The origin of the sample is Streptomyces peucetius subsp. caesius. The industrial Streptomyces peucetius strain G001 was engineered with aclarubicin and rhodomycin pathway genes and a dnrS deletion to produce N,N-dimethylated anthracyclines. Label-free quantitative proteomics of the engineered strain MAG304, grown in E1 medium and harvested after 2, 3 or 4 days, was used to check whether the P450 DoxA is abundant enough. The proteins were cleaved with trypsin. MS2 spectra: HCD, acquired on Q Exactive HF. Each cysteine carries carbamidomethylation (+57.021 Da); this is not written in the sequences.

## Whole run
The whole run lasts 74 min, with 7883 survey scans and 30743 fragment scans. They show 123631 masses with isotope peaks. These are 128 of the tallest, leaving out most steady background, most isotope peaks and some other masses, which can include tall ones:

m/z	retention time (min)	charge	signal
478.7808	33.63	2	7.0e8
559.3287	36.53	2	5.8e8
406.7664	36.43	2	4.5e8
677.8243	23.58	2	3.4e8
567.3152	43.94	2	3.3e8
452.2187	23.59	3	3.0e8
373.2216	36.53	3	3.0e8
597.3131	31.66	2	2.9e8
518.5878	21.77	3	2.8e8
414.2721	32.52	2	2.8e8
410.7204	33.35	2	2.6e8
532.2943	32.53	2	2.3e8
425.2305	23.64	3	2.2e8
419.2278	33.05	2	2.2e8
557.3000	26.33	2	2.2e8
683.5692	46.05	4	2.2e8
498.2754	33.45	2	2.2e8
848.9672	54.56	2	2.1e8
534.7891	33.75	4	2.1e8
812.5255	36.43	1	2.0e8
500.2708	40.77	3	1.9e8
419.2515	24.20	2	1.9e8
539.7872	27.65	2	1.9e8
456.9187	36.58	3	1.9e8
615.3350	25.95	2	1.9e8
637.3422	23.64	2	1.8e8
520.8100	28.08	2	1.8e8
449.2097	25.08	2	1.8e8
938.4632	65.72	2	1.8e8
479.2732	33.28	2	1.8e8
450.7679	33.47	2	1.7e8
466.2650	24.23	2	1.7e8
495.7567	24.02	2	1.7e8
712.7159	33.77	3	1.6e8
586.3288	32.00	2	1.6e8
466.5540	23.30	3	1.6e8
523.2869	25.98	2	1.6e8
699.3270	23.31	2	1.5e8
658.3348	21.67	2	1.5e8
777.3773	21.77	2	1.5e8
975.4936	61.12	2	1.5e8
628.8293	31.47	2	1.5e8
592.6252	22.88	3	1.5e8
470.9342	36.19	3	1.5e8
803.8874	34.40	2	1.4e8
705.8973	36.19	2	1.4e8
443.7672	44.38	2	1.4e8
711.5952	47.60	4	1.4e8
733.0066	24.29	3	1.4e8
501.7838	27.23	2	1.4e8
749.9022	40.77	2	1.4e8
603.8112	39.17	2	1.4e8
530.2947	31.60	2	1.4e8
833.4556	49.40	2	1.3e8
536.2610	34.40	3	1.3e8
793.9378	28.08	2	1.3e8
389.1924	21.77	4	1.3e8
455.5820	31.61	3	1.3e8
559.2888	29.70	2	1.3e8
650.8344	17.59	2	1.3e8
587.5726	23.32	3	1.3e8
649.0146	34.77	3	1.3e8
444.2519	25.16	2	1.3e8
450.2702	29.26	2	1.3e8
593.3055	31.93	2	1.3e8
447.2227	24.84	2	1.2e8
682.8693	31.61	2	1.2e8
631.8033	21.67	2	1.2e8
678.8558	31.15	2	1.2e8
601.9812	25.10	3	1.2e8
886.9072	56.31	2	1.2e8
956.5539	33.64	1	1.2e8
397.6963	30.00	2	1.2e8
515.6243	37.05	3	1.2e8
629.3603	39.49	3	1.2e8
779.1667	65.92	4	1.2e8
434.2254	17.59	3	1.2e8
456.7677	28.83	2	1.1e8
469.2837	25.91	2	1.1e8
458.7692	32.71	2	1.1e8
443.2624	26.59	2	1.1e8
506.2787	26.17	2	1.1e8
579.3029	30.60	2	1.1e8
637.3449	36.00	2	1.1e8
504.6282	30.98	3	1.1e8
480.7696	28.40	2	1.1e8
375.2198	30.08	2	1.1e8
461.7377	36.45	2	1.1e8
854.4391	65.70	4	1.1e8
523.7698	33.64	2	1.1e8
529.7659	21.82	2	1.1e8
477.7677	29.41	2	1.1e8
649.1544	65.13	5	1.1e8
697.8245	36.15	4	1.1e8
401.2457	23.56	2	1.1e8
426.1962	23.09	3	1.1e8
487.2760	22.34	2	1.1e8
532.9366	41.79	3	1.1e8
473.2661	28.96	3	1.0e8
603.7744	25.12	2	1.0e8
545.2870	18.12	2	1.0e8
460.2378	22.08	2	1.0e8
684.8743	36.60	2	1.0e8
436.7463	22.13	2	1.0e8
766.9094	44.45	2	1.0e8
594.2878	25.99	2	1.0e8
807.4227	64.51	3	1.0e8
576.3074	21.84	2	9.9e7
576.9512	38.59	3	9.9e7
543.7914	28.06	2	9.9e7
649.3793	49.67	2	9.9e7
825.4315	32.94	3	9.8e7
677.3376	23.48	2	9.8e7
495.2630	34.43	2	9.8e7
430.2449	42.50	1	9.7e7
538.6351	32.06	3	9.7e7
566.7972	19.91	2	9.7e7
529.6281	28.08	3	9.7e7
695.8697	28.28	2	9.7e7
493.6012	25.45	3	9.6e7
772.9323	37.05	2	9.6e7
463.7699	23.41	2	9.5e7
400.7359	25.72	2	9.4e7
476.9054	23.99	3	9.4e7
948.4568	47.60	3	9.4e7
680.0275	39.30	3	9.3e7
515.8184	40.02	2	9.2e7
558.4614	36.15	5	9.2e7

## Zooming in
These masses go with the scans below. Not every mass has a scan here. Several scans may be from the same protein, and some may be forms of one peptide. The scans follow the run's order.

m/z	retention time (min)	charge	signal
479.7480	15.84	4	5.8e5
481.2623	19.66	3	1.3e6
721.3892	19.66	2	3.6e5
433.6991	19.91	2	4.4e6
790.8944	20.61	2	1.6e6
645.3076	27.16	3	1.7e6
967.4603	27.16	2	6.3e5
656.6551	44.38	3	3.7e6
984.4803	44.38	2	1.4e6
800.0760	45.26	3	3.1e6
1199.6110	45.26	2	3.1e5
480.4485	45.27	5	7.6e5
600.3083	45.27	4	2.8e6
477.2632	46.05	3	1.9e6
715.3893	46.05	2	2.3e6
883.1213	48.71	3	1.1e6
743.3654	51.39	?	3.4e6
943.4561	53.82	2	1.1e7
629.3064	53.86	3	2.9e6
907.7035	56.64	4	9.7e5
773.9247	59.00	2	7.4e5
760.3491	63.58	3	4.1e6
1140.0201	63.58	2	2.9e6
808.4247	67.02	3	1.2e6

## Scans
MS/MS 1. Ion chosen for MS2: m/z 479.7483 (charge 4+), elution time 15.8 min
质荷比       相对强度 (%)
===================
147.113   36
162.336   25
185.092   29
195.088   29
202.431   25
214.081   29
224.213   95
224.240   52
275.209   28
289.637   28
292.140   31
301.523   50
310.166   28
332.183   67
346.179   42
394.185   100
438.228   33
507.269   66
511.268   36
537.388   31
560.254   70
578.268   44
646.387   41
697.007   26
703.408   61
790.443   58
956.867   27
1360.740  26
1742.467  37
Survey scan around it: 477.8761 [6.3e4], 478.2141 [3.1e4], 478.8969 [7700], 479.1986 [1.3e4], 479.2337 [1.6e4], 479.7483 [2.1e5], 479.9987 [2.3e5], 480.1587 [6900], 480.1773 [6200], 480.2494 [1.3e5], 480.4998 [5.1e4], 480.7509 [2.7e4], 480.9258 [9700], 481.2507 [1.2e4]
Peak labels: none
Suggested sequence: unknown

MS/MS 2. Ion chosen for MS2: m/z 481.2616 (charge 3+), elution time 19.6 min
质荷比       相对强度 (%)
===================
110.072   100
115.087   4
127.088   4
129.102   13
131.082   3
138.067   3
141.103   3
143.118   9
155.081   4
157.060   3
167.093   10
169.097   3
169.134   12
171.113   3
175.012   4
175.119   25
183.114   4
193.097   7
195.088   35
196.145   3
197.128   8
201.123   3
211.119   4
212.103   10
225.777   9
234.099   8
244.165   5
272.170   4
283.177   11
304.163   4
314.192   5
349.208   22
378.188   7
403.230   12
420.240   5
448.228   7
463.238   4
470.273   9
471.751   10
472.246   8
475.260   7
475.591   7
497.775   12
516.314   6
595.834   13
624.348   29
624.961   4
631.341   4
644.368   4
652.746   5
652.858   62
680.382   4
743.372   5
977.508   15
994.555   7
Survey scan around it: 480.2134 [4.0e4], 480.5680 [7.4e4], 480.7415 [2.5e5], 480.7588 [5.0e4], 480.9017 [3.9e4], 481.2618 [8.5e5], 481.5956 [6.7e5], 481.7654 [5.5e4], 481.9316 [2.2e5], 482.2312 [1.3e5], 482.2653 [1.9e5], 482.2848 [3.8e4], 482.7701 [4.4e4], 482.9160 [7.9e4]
Peak labels:
y1	175.12
y2	272.17
y4	470.27
y6++	349.21
y9	994.56
y9++	497.78
y11++	595.83
y12++	624.35
y13++	652.86
b2	195.09
b5	448.23
y6-NH3	680.38
y9-NH3	977.51
b3-H2O	234.10
a2	167.09
precursor-H2O+++	475.26
precursor-NH3+++	475.59
int. GP-CO	127.09
int. PA-CO	141.10
int. GP	155.08
int. PA	169.10
int. PV-CO	169.13
int. PV	197.13
int. GGP	212.10
imm. H	110.07
Suggested sequence: HGGPVPAEARPTPR 99%

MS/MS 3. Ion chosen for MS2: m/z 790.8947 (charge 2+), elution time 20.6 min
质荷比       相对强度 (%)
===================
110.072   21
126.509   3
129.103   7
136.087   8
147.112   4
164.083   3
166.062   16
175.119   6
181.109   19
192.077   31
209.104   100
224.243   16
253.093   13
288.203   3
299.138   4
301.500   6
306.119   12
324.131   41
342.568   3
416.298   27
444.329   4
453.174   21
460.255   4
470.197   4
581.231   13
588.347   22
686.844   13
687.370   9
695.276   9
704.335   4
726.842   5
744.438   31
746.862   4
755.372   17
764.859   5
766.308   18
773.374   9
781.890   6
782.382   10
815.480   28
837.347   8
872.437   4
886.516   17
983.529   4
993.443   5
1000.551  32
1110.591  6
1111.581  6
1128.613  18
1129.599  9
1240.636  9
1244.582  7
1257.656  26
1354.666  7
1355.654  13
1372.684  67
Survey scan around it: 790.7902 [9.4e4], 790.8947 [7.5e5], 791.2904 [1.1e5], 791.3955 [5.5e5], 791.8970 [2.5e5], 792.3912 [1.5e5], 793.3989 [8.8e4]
Peak labels: none
Suggested sequence: no peptide assigned

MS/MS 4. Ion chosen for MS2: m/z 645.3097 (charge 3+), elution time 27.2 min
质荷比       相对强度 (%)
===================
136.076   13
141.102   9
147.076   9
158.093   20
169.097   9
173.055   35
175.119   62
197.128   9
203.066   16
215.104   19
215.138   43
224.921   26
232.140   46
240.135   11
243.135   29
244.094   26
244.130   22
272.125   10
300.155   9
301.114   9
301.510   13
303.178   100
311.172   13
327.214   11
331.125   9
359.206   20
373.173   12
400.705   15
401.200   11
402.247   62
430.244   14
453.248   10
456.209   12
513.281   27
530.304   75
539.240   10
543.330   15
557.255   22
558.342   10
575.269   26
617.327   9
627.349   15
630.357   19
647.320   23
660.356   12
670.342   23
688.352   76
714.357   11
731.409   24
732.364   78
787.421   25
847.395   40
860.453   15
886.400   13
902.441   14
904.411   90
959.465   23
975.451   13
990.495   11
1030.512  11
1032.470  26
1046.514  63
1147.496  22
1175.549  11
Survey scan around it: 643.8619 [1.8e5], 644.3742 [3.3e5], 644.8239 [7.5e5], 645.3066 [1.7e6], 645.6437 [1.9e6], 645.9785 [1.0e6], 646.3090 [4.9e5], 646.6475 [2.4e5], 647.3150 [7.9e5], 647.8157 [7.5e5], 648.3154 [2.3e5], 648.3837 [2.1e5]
Peak labels:
y1	175.12
y2	232.14
y3	303.18
y4	402.25
y5	530.30
y7	732.36
y8	847.40
y9	904.41
y10	975.45
y11	1032.47
y12	1147.50
b2	244.13
b3	373.17
b5	575.27
b6	688.35
b7	787.42
b8	902.44
b9	959.47
b10	1030.51
y1-NH3	158.09
y5-NH3	513.28
y7-H2O	714.36
y9-H2O	886.40
b4-H2O	456.21
b5-H2O	557.26
b6-H2O	670.34
a6	660.36
int. DG	173.06
int. TI-H2O	197.13
int. DS	203.07
int. VD	215.10
int. TI	215.14
int. DQ	244.09
int. VDG	272.13
int. DGAG	301.11
int. SDQ	331.13
Suggested sequence: KDETTIVDGAGDSDQVAGR 99%

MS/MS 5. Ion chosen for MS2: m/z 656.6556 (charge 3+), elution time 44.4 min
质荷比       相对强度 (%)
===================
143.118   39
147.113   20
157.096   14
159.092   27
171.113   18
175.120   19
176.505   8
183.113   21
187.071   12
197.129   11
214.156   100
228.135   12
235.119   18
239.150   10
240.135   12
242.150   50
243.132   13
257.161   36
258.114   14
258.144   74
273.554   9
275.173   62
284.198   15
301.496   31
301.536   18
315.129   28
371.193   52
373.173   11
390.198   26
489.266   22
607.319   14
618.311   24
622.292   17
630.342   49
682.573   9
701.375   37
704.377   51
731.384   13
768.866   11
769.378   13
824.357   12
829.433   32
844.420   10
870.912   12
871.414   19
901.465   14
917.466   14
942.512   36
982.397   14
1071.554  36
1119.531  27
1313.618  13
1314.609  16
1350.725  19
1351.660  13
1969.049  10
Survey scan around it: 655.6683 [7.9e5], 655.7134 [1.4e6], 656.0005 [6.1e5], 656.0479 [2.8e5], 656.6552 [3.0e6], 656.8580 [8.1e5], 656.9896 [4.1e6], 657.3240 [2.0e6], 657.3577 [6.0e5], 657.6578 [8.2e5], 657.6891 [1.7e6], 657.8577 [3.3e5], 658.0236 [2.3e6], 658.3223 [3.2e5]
Peak labels:
y1	147.11
y2	275.17
y3	390.20
y4	489.27
y5	618.31
y6	731.38
y7	917.47
y9	1119.53
y11	1313.62
y15++	870.91
b3	228.14
y2-H2O	257.16
y2-NH3	258.14
y3-NH3	373.17
y13-H2O++	768.87
y13-NH3++	769.38
int. GEQ	315.13
int. EQL	371.19
imm. W	159.09
y15++ isotope	871.41
Suggested sequence: AGVGEQLGHSDWLEVDQK 99%

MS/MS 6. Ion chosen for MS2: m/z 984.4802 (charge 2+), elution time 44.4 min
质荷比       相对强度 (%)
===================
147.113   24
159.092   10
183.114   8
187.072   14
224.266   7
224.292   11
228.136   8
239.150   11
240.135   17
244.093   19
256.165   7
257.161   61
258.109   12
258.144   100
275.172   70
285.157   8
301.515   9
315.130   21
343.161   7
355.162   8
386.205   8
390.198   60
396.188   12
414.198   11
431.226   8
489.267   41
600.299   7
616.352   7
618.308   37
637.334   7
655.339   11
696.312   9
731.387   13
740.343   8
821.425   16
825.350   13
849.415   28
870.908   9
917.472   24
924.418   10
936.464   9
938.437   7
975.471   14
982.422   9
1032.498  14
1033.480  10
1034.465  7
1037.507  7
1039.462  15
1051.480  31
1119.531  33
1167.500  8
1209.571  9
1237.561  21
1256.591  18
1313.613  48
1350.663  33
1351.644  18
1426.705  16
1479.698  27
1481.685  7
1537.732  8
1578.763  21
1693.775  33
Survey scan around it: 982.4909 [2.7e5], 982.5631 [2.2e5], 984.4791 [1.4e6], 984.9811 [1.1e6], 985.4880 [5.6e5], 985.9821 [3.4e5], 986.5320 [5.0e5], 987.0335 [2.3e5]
The same neutral mass as scan 5, at another charge and at about the same time. Shared peaks include scan 5's y3, y4, y5, y6, y7, y9, y11 and y15++.
Peak labels:
y1	147.11
y2	275.17
y3	390.20
y4	489.27
y5	618.31
y6	731.39
y7	917.47
y8	1032.50
y9	1119.53
y10	1256.59
y11	1313.61
y12	1426.71
y15++	870.91
b3	228.14
b4	285.16
b5	414.20
b7	655.34
b9	849.42
b10	936.46
b11	1051.48
b12	1237.56
b13	1350.66
b14	1479.70
b14++	740.34
b15	1578.76
b16	1693.78
y2-H2O	257.16
y2-NH3	258.14
y5-H2O	600.30
y13-NH3	1537.73
b5-H2O	396.19
b7-H2O	637.33
b11-H2O	1033.48
b11-NH3	1034.47
a5	386.21
a9	821.43
a12	1209.57
precursor-H2O++	975.47
int. GE	187.07
int. DQ	244.09
int. EQ	258.11
int. GEQ	315.13
int. VDQ	343.16
imm. W	159.09
Suggested sequence: AGVGEQLGHSDWLEVDQK 99%

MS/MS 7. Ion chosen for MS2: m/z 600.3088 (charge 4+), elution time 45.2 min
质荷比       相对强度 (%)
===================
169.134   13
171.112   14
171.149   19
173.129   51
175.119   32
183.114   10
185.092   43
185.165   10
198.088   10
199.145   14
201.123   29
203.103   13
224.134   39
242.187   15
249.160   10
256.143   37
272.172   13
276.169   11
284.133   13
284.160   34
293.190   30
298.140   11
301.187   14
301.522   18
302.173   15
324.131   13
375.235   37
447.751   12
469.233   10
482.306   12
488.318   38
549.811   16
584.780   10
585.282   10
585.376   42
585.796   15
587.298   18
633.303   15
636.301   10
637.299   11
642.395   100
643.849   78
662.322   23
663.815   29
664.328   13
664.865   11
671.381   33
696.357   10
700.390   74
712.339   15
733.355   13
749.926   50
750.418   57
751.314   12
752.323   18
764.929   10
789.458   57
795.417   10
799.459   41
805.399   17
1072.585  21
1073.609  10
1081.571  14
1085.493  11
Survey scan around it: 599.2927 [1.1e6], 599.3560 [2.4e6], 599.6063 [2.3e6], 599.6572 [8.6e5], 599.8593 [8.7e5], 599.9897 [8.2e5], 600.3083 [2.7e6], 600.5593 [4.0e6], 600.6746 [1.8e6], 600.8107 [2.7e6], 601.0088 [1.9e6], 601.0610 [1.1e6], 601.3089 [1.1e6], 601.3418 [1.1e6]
Peak labels:
y1	175.12
y2	276.17
y3	375.24
y4	488.32
y5	585.38
y5++	293.19
y6	642.40
y7	789.46
y9	1072.59
b13++	663.82
b14++	712.34
b3-H2O	198.09
int. HEG	324.13
int. PWFGP	585.28
Suggested sequence: GTGIAHSIHEGHEPWFGPLVTR 90%

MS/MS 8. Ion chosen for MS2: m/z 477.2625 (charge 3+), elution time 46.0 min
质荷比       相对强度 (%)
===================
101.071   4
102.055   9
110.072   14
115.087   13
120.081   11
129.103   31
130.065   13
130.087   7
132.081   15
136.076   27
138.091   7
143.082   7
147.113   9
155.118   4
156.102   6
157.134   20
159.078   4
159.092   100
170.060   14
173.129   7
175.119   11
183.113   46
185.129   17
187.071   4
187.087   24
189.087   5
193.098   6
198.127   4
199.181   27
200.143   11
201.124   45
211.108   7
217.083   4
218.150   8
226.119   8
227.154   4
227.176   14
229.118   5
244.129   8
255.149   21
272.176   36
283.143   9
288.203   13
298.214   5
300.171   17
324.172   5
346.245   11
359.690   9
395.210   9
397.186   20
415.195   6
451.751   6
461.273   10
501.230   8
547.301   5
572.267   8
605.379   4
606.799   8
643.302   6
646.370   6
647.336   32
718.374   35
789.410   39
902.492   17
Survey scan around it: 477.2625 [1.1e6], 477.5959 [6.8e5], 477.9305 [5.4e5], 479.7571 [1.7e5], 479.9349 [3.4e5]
Peak labels:
y1	147.11
y2	218.15
y3	346.25
y4	461.27
y6	647.34
y6++	324.17
y7	718.37
y7++	359.69
y8	789.41
y8++	395.21
y9	902.49
y9++	451.75
b2	229.12
b3	415.20
y1-H2O	129.10
y1-NH3	130.09
b2-H2O	211.11
b3-H2O	397.19
a1	102.06
a2	201.12
int. AA-CO	115.09
int. AA	143.08
int. LA-CO	157.13
int. GE-CO	159.08
int. LA	185.13
int. GE	187.07
int. LL-CO	199.18
int. LL	227.18
int. DK	244.13
int. WL-CO	272.18
int. LLA	298.21
int. WL	300.17
imm. W	159.09
Suggested sequence: EVWLLAAGEDKAK 99%

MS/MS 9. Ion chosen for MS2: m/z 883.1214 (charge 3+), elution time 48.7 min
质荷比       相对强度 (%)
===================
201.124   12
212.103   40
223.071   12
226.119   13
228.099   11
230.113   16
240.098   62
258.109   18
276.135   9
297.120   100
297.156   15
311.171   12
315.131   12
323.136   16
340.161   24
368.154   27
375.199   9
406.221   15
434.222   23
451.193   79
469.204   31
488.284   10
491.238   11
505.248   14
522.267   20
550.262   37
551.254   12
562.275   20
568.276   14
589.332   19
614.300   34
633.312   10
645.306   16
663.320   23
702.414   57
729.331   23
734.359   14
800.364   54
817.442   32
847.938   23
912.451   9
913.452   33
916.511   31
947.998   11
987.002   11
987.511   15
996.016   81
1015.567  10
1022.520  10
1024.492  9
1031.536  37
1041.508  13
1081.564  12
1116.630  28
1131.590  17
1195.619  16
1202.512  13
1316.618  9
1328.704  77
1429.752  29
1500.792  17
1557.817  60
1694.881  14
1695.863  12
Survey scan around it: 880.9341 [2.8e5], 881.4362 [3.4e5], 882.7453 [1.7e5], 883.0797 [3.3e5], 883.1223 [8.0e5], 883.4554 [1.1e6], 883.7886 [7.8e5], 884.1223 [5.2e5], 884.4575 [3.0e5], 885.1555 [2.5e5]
Peak labels:
y3	375.20
y4	488.28
y5	589.33
y6	702.41
y7	817.44
y8	916.51
y10	1116.63
y12	1328.70
y13	1429.75
y14	1500.79
y15	1557.82
y16	1694.88
y16++	847.94
y20++	996.02
y21++	1031.54
y23++	1131.59
y25++	1195.62
b2	258.11
b3	315.13
y20-H2O++	987.00
y20-NH3++	987.51
y21-H2O++	1022.52
b2-H2O	240.10
b3-H2O	297.12
b4-H2O	368.15
b5-H2O	469.20
b6-H2O	568.28
a2	230.11
int. TV	201.12
int. APG	226.12
int. APGA	297.16
int. PGAAHG	491.24
Suggested sequence: EQGATVAPGAAHGATPDTVVDLTLAER 99%

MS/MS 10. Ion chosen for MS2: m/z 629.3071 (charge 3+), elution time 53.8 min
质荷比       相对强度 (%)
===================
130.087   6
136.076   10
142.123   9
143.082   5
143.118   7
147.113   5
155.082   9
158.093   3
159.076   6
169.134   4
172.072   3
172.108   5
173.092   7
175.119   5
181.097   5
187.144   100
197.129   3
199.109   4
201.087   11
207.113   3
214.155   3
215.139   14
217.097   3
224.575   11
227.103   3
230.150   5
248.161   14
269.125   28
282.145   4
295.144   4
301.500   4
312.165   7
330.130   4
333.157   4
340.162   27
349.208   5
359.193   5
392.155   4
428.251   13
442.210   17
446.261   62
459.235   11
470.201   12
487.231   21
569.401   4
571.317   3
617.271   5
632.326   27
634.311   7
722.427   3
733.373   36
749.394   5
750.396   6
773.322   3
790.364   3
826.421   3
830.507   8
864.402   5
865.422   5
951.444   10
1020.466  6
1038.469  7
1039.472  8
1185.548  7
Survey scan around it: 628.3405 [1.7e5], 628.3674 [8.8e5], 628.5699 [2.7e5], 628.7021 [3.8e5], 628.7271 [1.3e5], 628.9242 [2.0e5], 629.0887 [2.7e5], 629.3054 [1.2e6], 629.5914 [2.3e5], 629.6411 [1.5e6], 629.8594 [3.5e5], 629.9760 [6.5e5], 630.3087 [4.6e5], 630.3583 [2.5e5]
Peak labels:
y1	147.11
y2	248.16
y3	349.21
y4	446.26
y6	632.33
y7	733.37
y9	951.44
y10	1038.47
y11	1185.55
b2	215.14
y1-NH3	130.09
y2-H2O	230.15
y4-H2O	428.25
y10-H2O	1020.47
b2-H2O	197.13
a2	187.14
int. PG	155.08
int. TG	159.08
int. GN	172.07
int. PT-H2O	181.10
int. PT	199.11
int. EP	227.10
int. PGN	269.13
int. FF	295.14
int. NAF	333.16
int. PGNA	340.16
int. PGNAF	487.23
y10 isotope	1039.47
Suggested sequence: TIPGNAFFSSMTGEPTTK 99%
Protein: DUF2771 domain-containing protein (OGH68_16170, A0ABY6I9G3)

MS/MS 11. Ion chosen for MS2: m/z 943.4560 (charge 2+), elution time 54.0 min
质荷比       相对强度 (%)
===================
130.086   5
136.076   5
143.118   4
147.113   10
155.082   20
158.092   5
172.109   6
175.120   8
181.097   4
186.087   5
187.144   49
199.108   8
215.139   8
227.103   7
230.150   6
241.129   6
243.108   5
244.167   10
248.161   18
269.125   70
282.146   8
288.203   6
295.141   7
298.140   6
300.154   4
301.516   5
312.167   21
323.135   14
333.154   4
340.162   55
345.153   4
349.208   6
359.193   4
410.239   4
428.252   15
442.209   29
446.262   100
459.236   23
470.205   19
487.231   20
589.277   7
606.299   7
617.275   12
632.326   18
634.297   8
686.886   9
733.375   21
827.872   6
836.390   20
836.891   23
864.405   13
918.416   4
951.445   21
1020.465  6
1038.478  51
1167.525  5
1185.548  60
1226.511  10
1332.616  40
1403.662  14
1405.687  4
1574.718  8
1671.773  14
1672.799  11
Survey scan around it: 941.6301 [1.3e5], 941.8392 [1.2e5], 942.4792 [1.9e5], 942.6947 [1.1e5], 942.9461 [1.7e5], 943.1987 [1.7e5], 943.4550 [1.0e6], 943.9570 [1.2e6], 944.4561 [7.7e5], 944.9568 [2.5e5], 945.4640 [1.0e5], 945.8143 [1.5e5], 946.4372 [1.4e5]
The same neutral mass as scan 10, in a different charge state and at about the same time. The peaks in common include that scan's y2, y3, y4, y6, y7, y9, y10 and y11.
Peak labels:
y1	147.11
y2	248.16
y3	349.21
y4	446.26
y6	632.33
y7	733.38
y9	951.45
y10	1038.48
y11	1185.55
y12	1332.62
y13	1403.66
y15	1574.72
y16	1671.77
y16++	836.39
b2	215.14
y1-NH3	130.09
y2-H2O	230.15
y4-H2O	428.25
y10-H2O	1020.47
y16-NH3++	827.87
a2	187.14
int. PG	155.08
int. NA-CO	158.09
int. PT-H2O	181.10
int. NA	186.09
int. PT	199.11
int. EP	227.10
int. GNA	243.11
int. PGN	269.13
int. PTT-H2O	282.15
int. PTT	300.15
int. NAF	333.15
int. PGNA	340.16
int. PGNAF	487.23
int. PGNAFF	634.30
y16++ isotope	836.89
Suggested sequence: TIPGNAFFSSMTGEPTTK 99%
Protein: DUF2771 domain-containing protein (OGH68_16170, A0ABY6I9G3)

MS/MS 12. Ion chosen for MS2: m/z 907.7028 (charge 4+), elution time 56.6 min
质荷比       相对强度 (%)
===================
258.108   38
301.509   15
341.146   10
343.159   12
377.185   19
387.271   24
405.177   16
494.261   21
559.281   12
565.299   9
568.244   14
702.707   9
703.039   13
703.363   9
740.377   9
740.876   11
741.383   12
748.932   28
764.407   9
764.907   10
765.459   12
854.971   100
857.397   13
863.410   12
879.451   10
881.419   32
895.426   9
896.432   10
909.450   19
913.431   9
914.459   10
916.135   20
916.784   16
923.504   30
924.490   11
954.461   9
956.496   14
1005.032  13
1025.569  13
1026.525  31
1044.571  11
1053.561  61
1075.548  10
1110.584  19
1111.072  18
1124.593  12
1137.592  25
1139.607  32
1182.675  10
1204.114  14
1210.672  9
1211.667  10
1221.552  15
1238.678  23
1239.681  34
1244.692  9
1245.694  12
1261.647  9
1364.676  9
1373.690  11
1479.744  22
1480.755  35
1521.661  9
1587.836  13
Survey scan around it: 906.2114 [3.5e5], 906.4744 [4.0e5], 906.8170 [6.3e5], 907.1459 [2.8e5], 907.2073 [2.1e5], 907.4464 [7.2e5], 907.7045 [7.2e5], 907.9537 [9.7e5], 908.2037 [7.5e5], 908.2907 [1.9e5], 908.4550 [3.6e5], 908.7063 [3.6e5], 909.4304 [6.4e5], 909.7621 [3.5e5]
Peak labels:
y3	387.27
y11	1182.68
y14++	748.93
y16++	854.97
y17++	923.50
y18++	1005.03
y19++	1053.56
y19+++	702.71
y20++	1110.58
y24++	1373.69
y24+++	916.14
b3	258.11
b4	405.18
b5	568.24
b7++	377.19
b8	881.42
b11	1221.55
b13	1521.66
y24-H2O++	1364.68
b8-H2O	863.41
int. PQD	341.15
y19+++ isotope	703.04
Suggested sequence: AADFYGKQPQDWNPYHPDSARPLASIAQDLVR selected as M+1 90%

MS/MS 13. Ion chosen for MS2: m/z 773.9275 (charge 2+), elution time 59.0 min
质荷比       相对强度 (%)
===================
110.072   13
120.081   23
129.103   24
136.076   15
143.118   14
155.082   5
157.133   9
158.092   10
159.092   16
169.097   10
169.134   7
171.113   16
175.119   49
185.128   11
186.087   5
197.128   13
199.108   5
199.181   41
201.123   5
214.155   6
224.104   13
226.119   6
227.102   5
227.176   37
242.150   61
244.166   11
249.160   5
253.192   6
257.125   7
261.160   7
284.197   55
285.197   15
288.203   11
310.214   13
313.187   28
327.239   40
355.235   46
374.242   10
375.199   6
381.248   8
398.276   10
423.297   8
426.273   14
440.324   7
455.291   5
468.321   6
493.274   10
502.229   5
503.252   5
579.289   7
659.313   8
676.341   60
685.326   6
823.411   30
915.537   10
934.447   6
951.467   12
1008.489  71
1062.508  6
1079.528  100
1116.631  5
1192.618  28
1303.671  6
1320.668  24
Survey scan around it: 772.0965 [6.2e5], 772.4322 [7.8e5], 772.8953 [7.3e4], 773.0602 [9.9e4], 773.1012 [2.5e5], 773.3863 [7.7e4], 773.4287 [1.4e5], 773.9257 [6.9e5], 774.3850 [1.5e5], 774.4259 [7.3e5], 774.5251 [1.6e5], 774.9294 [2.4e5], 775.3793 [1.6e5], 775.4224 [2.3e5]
Peak labels:
y1	175.12
y3	375.20
y5	579.29
y6	676.34
y7	823.41
y8	951.47
y9	1008.49
y10	1079.53
y11	1192.62
y13	1320.67
b2	227.18
b3	284.20
b4	355.24
b5	468.32
y1-NH3	158.09
y6-NH3	659.31
y8-NH3	934.45
y10-NH3	1062.51
a2	199.18
a4	327.24
a5	440.32
int. LG-CO	143.12
int. PG	155.08
int. AI-CO	157.13
int. LG	171.11
int. AI	185.13
int. GQ	186.09
int. LGA	242.15
int. AGQ	257.13
int. GAIA	313.19
int. PGFAE	502.23
imm. F	120.08
Suggested sequence: LLGAIAGQFPGFAER 99%

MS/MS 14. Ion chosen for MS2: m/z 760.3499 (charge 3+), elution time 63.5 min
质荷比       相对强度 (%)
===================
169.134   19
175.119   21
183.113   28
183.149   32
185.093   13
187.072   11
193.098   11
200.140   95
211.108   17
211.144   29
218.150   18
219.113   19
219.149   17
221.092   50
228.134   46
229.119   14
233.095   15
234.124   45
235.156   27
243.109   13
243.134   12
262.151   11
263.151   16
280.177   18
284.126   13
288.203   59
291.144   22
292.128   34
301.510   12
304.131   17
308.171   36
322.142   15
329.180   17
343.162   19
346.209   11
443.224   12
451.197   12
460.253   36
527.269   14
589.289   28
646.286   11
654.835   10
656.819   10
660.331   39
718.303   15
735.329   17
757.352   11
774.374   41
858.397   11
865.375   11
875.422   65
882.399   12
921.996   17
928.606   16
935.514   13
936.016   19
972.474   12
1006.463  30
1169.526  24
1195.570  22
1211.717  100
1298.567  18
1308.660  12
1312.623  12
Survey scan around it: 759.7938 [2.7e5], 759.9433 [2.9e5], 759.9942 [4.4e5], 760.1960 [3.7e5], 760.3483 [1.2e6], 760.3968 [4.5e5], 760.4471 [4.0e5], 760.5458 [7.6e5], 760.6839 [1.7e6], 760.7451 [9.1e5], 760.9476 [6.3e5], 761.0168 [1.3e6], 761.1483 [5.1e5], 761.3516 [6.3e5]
Peak labels:
y2	218.15
y3	346.21
y4	460.25
y5	589.29
y6	660.33
y7	774.37
y8	875.42
y9	1006.46
y10	1169.53
y11	1298.57
b2	228.13
b3	343.16
b7	735.33
b8	882.40
y3-NH3	329.18
y4-NH3	443.22
y7-NH3	757.35
y8-NH3	858.40
b2-NH3	211.11
b6-H2O	646.29
b7-NH3	718.30
b8-NH3	865.38
a2	200.14
int. DA	187.07
int. AF	219.11
int. LD	229.12
int. MT	233.10
int. NQ	243.11
int. ASY-H2O	304.13
int. ASY	322.14
Suggested sequence: NLDASYAFVEYMTNAENQAK 99%

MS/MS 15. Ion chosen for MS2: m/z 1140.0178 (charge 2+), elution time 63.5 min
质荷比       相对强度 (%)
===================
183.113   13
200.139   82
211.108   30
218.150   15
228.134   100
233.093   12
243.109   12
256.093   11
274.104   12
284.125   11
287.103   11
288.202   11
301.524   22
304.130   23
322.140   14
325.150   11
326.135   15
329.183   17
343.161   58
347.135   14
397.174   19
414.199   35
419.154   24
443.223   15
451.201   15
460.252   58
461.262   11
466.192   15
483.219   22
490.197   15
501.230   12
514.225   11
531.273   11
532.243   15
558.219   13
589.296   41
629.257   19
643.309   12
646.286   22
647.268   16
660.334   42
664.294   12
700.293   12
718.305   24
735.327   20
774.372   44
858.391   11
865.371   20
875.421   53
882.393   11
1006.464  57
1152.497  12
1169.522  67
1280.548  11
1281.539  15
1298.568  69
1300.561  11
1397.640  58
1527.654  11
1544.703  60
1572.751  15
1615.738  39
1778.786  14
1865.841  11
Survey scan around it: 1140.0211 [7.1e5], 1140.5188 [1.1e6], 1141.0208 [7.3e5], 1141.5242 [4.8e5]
The same neutral mass as scan 14, at another charge and at about the same time. Shared peaks include that scan's y4, y5, y6, y7, y8, y9, y10 and y11.
Peak labels:
y2	218.15
y4	460.25
y5	589.30
y6	660.33
y7	774.37
y8	875.42
y9	1006.46
y10	1169.52
y11	1298.57
y12	1397.64
y13	1544.70
y14	1615.74
y15	1778.79
y16	1865.84
b2	228.13
b3	343.16
b4	414.20
b5	501.23
b6	664.29
b7	735.33
b8	882.39
y3-NH3	329.18
y4-NH3	443.22
y6-NH3	643.31
y8-NH3	858.39
y10-NH3	1152.50
y11-H2O	1280.55
y11-NH3	1281.54
b2-NH3	211.11
b3-H2O	325.15
b3-NH3	326.14
b4-NH3	397.17
b5-H2O	483.22
b6-H2O	646.29
b6-NH3	647.27
b7-NH3	718.31
b8-NH3	865.37
a2	200.14
int. MT	233.09
int. NQ	243.11
int. DAS-H2O	256.09
int. DAS	274.10
int. ASY-H2O	304.13
int. ASY	322.14
Suggested sequence: NLDASYAFVEYMTNAENQAK 99%

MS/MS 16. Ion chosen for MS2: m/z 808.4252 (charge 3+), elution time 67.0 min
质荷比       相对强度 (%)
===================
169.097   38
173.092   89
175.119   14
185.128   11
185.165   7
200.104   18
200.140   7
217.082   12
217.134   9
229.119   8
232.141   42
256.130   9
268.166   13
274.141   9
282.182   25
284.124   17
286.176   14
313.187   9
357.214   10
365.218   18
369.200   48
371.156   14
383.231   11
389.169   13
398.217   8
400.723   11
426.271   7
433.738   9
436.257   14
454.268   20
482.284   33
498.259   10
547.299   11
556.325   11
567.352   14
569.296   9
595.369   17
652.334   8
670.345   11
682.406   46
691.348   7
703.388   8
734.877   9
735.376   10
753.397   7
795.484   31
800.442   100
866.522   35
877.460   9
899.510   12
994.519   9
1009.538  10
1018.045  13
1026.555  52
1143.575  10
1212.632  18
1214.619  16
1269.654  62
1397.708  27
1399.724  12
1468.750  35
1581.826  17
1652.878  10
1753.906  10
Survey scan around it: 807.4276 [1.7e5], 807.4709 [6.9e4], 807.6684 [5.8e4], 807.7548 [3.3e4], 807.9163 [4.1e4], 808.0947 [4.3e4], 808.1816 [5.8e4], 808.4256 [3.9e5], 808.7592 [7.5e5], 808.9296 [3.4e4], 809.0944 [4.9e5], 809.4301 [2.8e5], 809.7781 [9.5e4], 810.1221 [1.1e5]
Peak labels:
y1	175.12
y2	232.14
y3	369.20
y4	482.28
y5	595.37
y6	682.41
y7	795.48
y8	866.52
y10	1212.63
y11	1269.65
y13	1468.75
y13++	734.88
y14	1581.83
y15	1652.88
y16	1753.91
y16++	877.46
y19++	1018.05
b2	173.09
b3	274.14
b4	389.17
b7	670.35
b11	1026.56
b14	1397.71
b3-H2O	256.13
b4-H2O	371.16
b7-H2O	652.33
int. PA	169.10
int. AL	185.13
int. AQ	200.10
int. TD	217.08
int. ALT-H2O	268.17
int. PAL	282.18
int. DPA	284.12
int. ALT	286.18
int. LAQ	313.19
int. ALTA	357.21
int. PALT	383.23
int. PALTA	454.27
int. PALTAL	567.35
y13++ isotope	735.38
Suggested sequence: TATDPALTALAQGWCALSLLHGR 99%
Protein: MarR family transcriptional regulator (OGH68_18460, A0ABY6I8D1)

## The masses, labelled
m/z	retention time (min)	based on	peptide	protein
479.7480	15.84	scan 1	unknown	-
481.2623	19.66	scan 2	HGGPVPAEARPTPR	-
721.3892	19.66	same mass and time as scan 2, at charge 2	HGGPVPAEARPTPR	-
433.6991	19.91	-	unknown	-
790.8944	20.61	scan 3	unknown	-
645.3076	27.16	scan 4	KDETTIVDGAGDSDQVAGR	-
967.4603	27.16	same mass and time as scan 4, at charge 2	KDETTIVDGAGDSDQVAGR	-
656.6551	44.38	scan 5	AGVGEQLGHSDWLEVDQK	-
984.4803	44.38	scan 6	AGVGEQLGHSDWLEVDQK	-
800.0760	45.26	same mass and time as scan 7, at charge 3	GTGIAHSIHEGHEPWFGPLVTR	-
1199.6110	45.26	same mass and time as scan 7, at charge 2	GTGIAHSIHEGHEPWFGPLVTR	-
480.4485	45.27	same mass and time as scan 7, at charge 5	GTGIAHSIHEGHEPWFGPLVTR	-
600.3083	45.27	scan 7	GTGIAHSIHEGHEPWFGPLVTR	-
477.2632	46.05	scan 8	EVWLLAAGEDKAK	-
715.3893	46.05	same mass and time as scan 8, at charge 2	EVWLLAAGEDKAK	-
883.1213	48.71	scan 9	EQGATVAPGAAHGATPDTVVDLTLAER	-
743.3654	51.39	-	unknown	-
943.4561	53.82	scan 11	TIPGNAFFSSMTGEPTTK	DUF2771 domain-containing protein (A0ABY6I9G3)
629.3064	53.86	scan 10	TIPGNAFFSSMTGEPTTK	DUF2771 domain-containing protein (A0ABY6I9G3)
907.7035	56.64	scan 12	AADFYGKQPQDWNPYHPDSARPLASIAQDLVR selected as M+1	-
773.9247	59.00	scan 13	LLGAIAGQFPGFAER	-
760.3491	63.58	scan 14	NLDASYAFVEYMTNAENQAK	-
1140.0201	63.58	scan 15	NLDASYAFVEYMTNAENQAK	-
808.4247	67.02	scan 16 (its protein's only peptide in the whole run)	TATDPALTALAQGWCALSLLHGR	MarR family transcriptional regulator (A0ABY6I8D1) (rests on one peptide)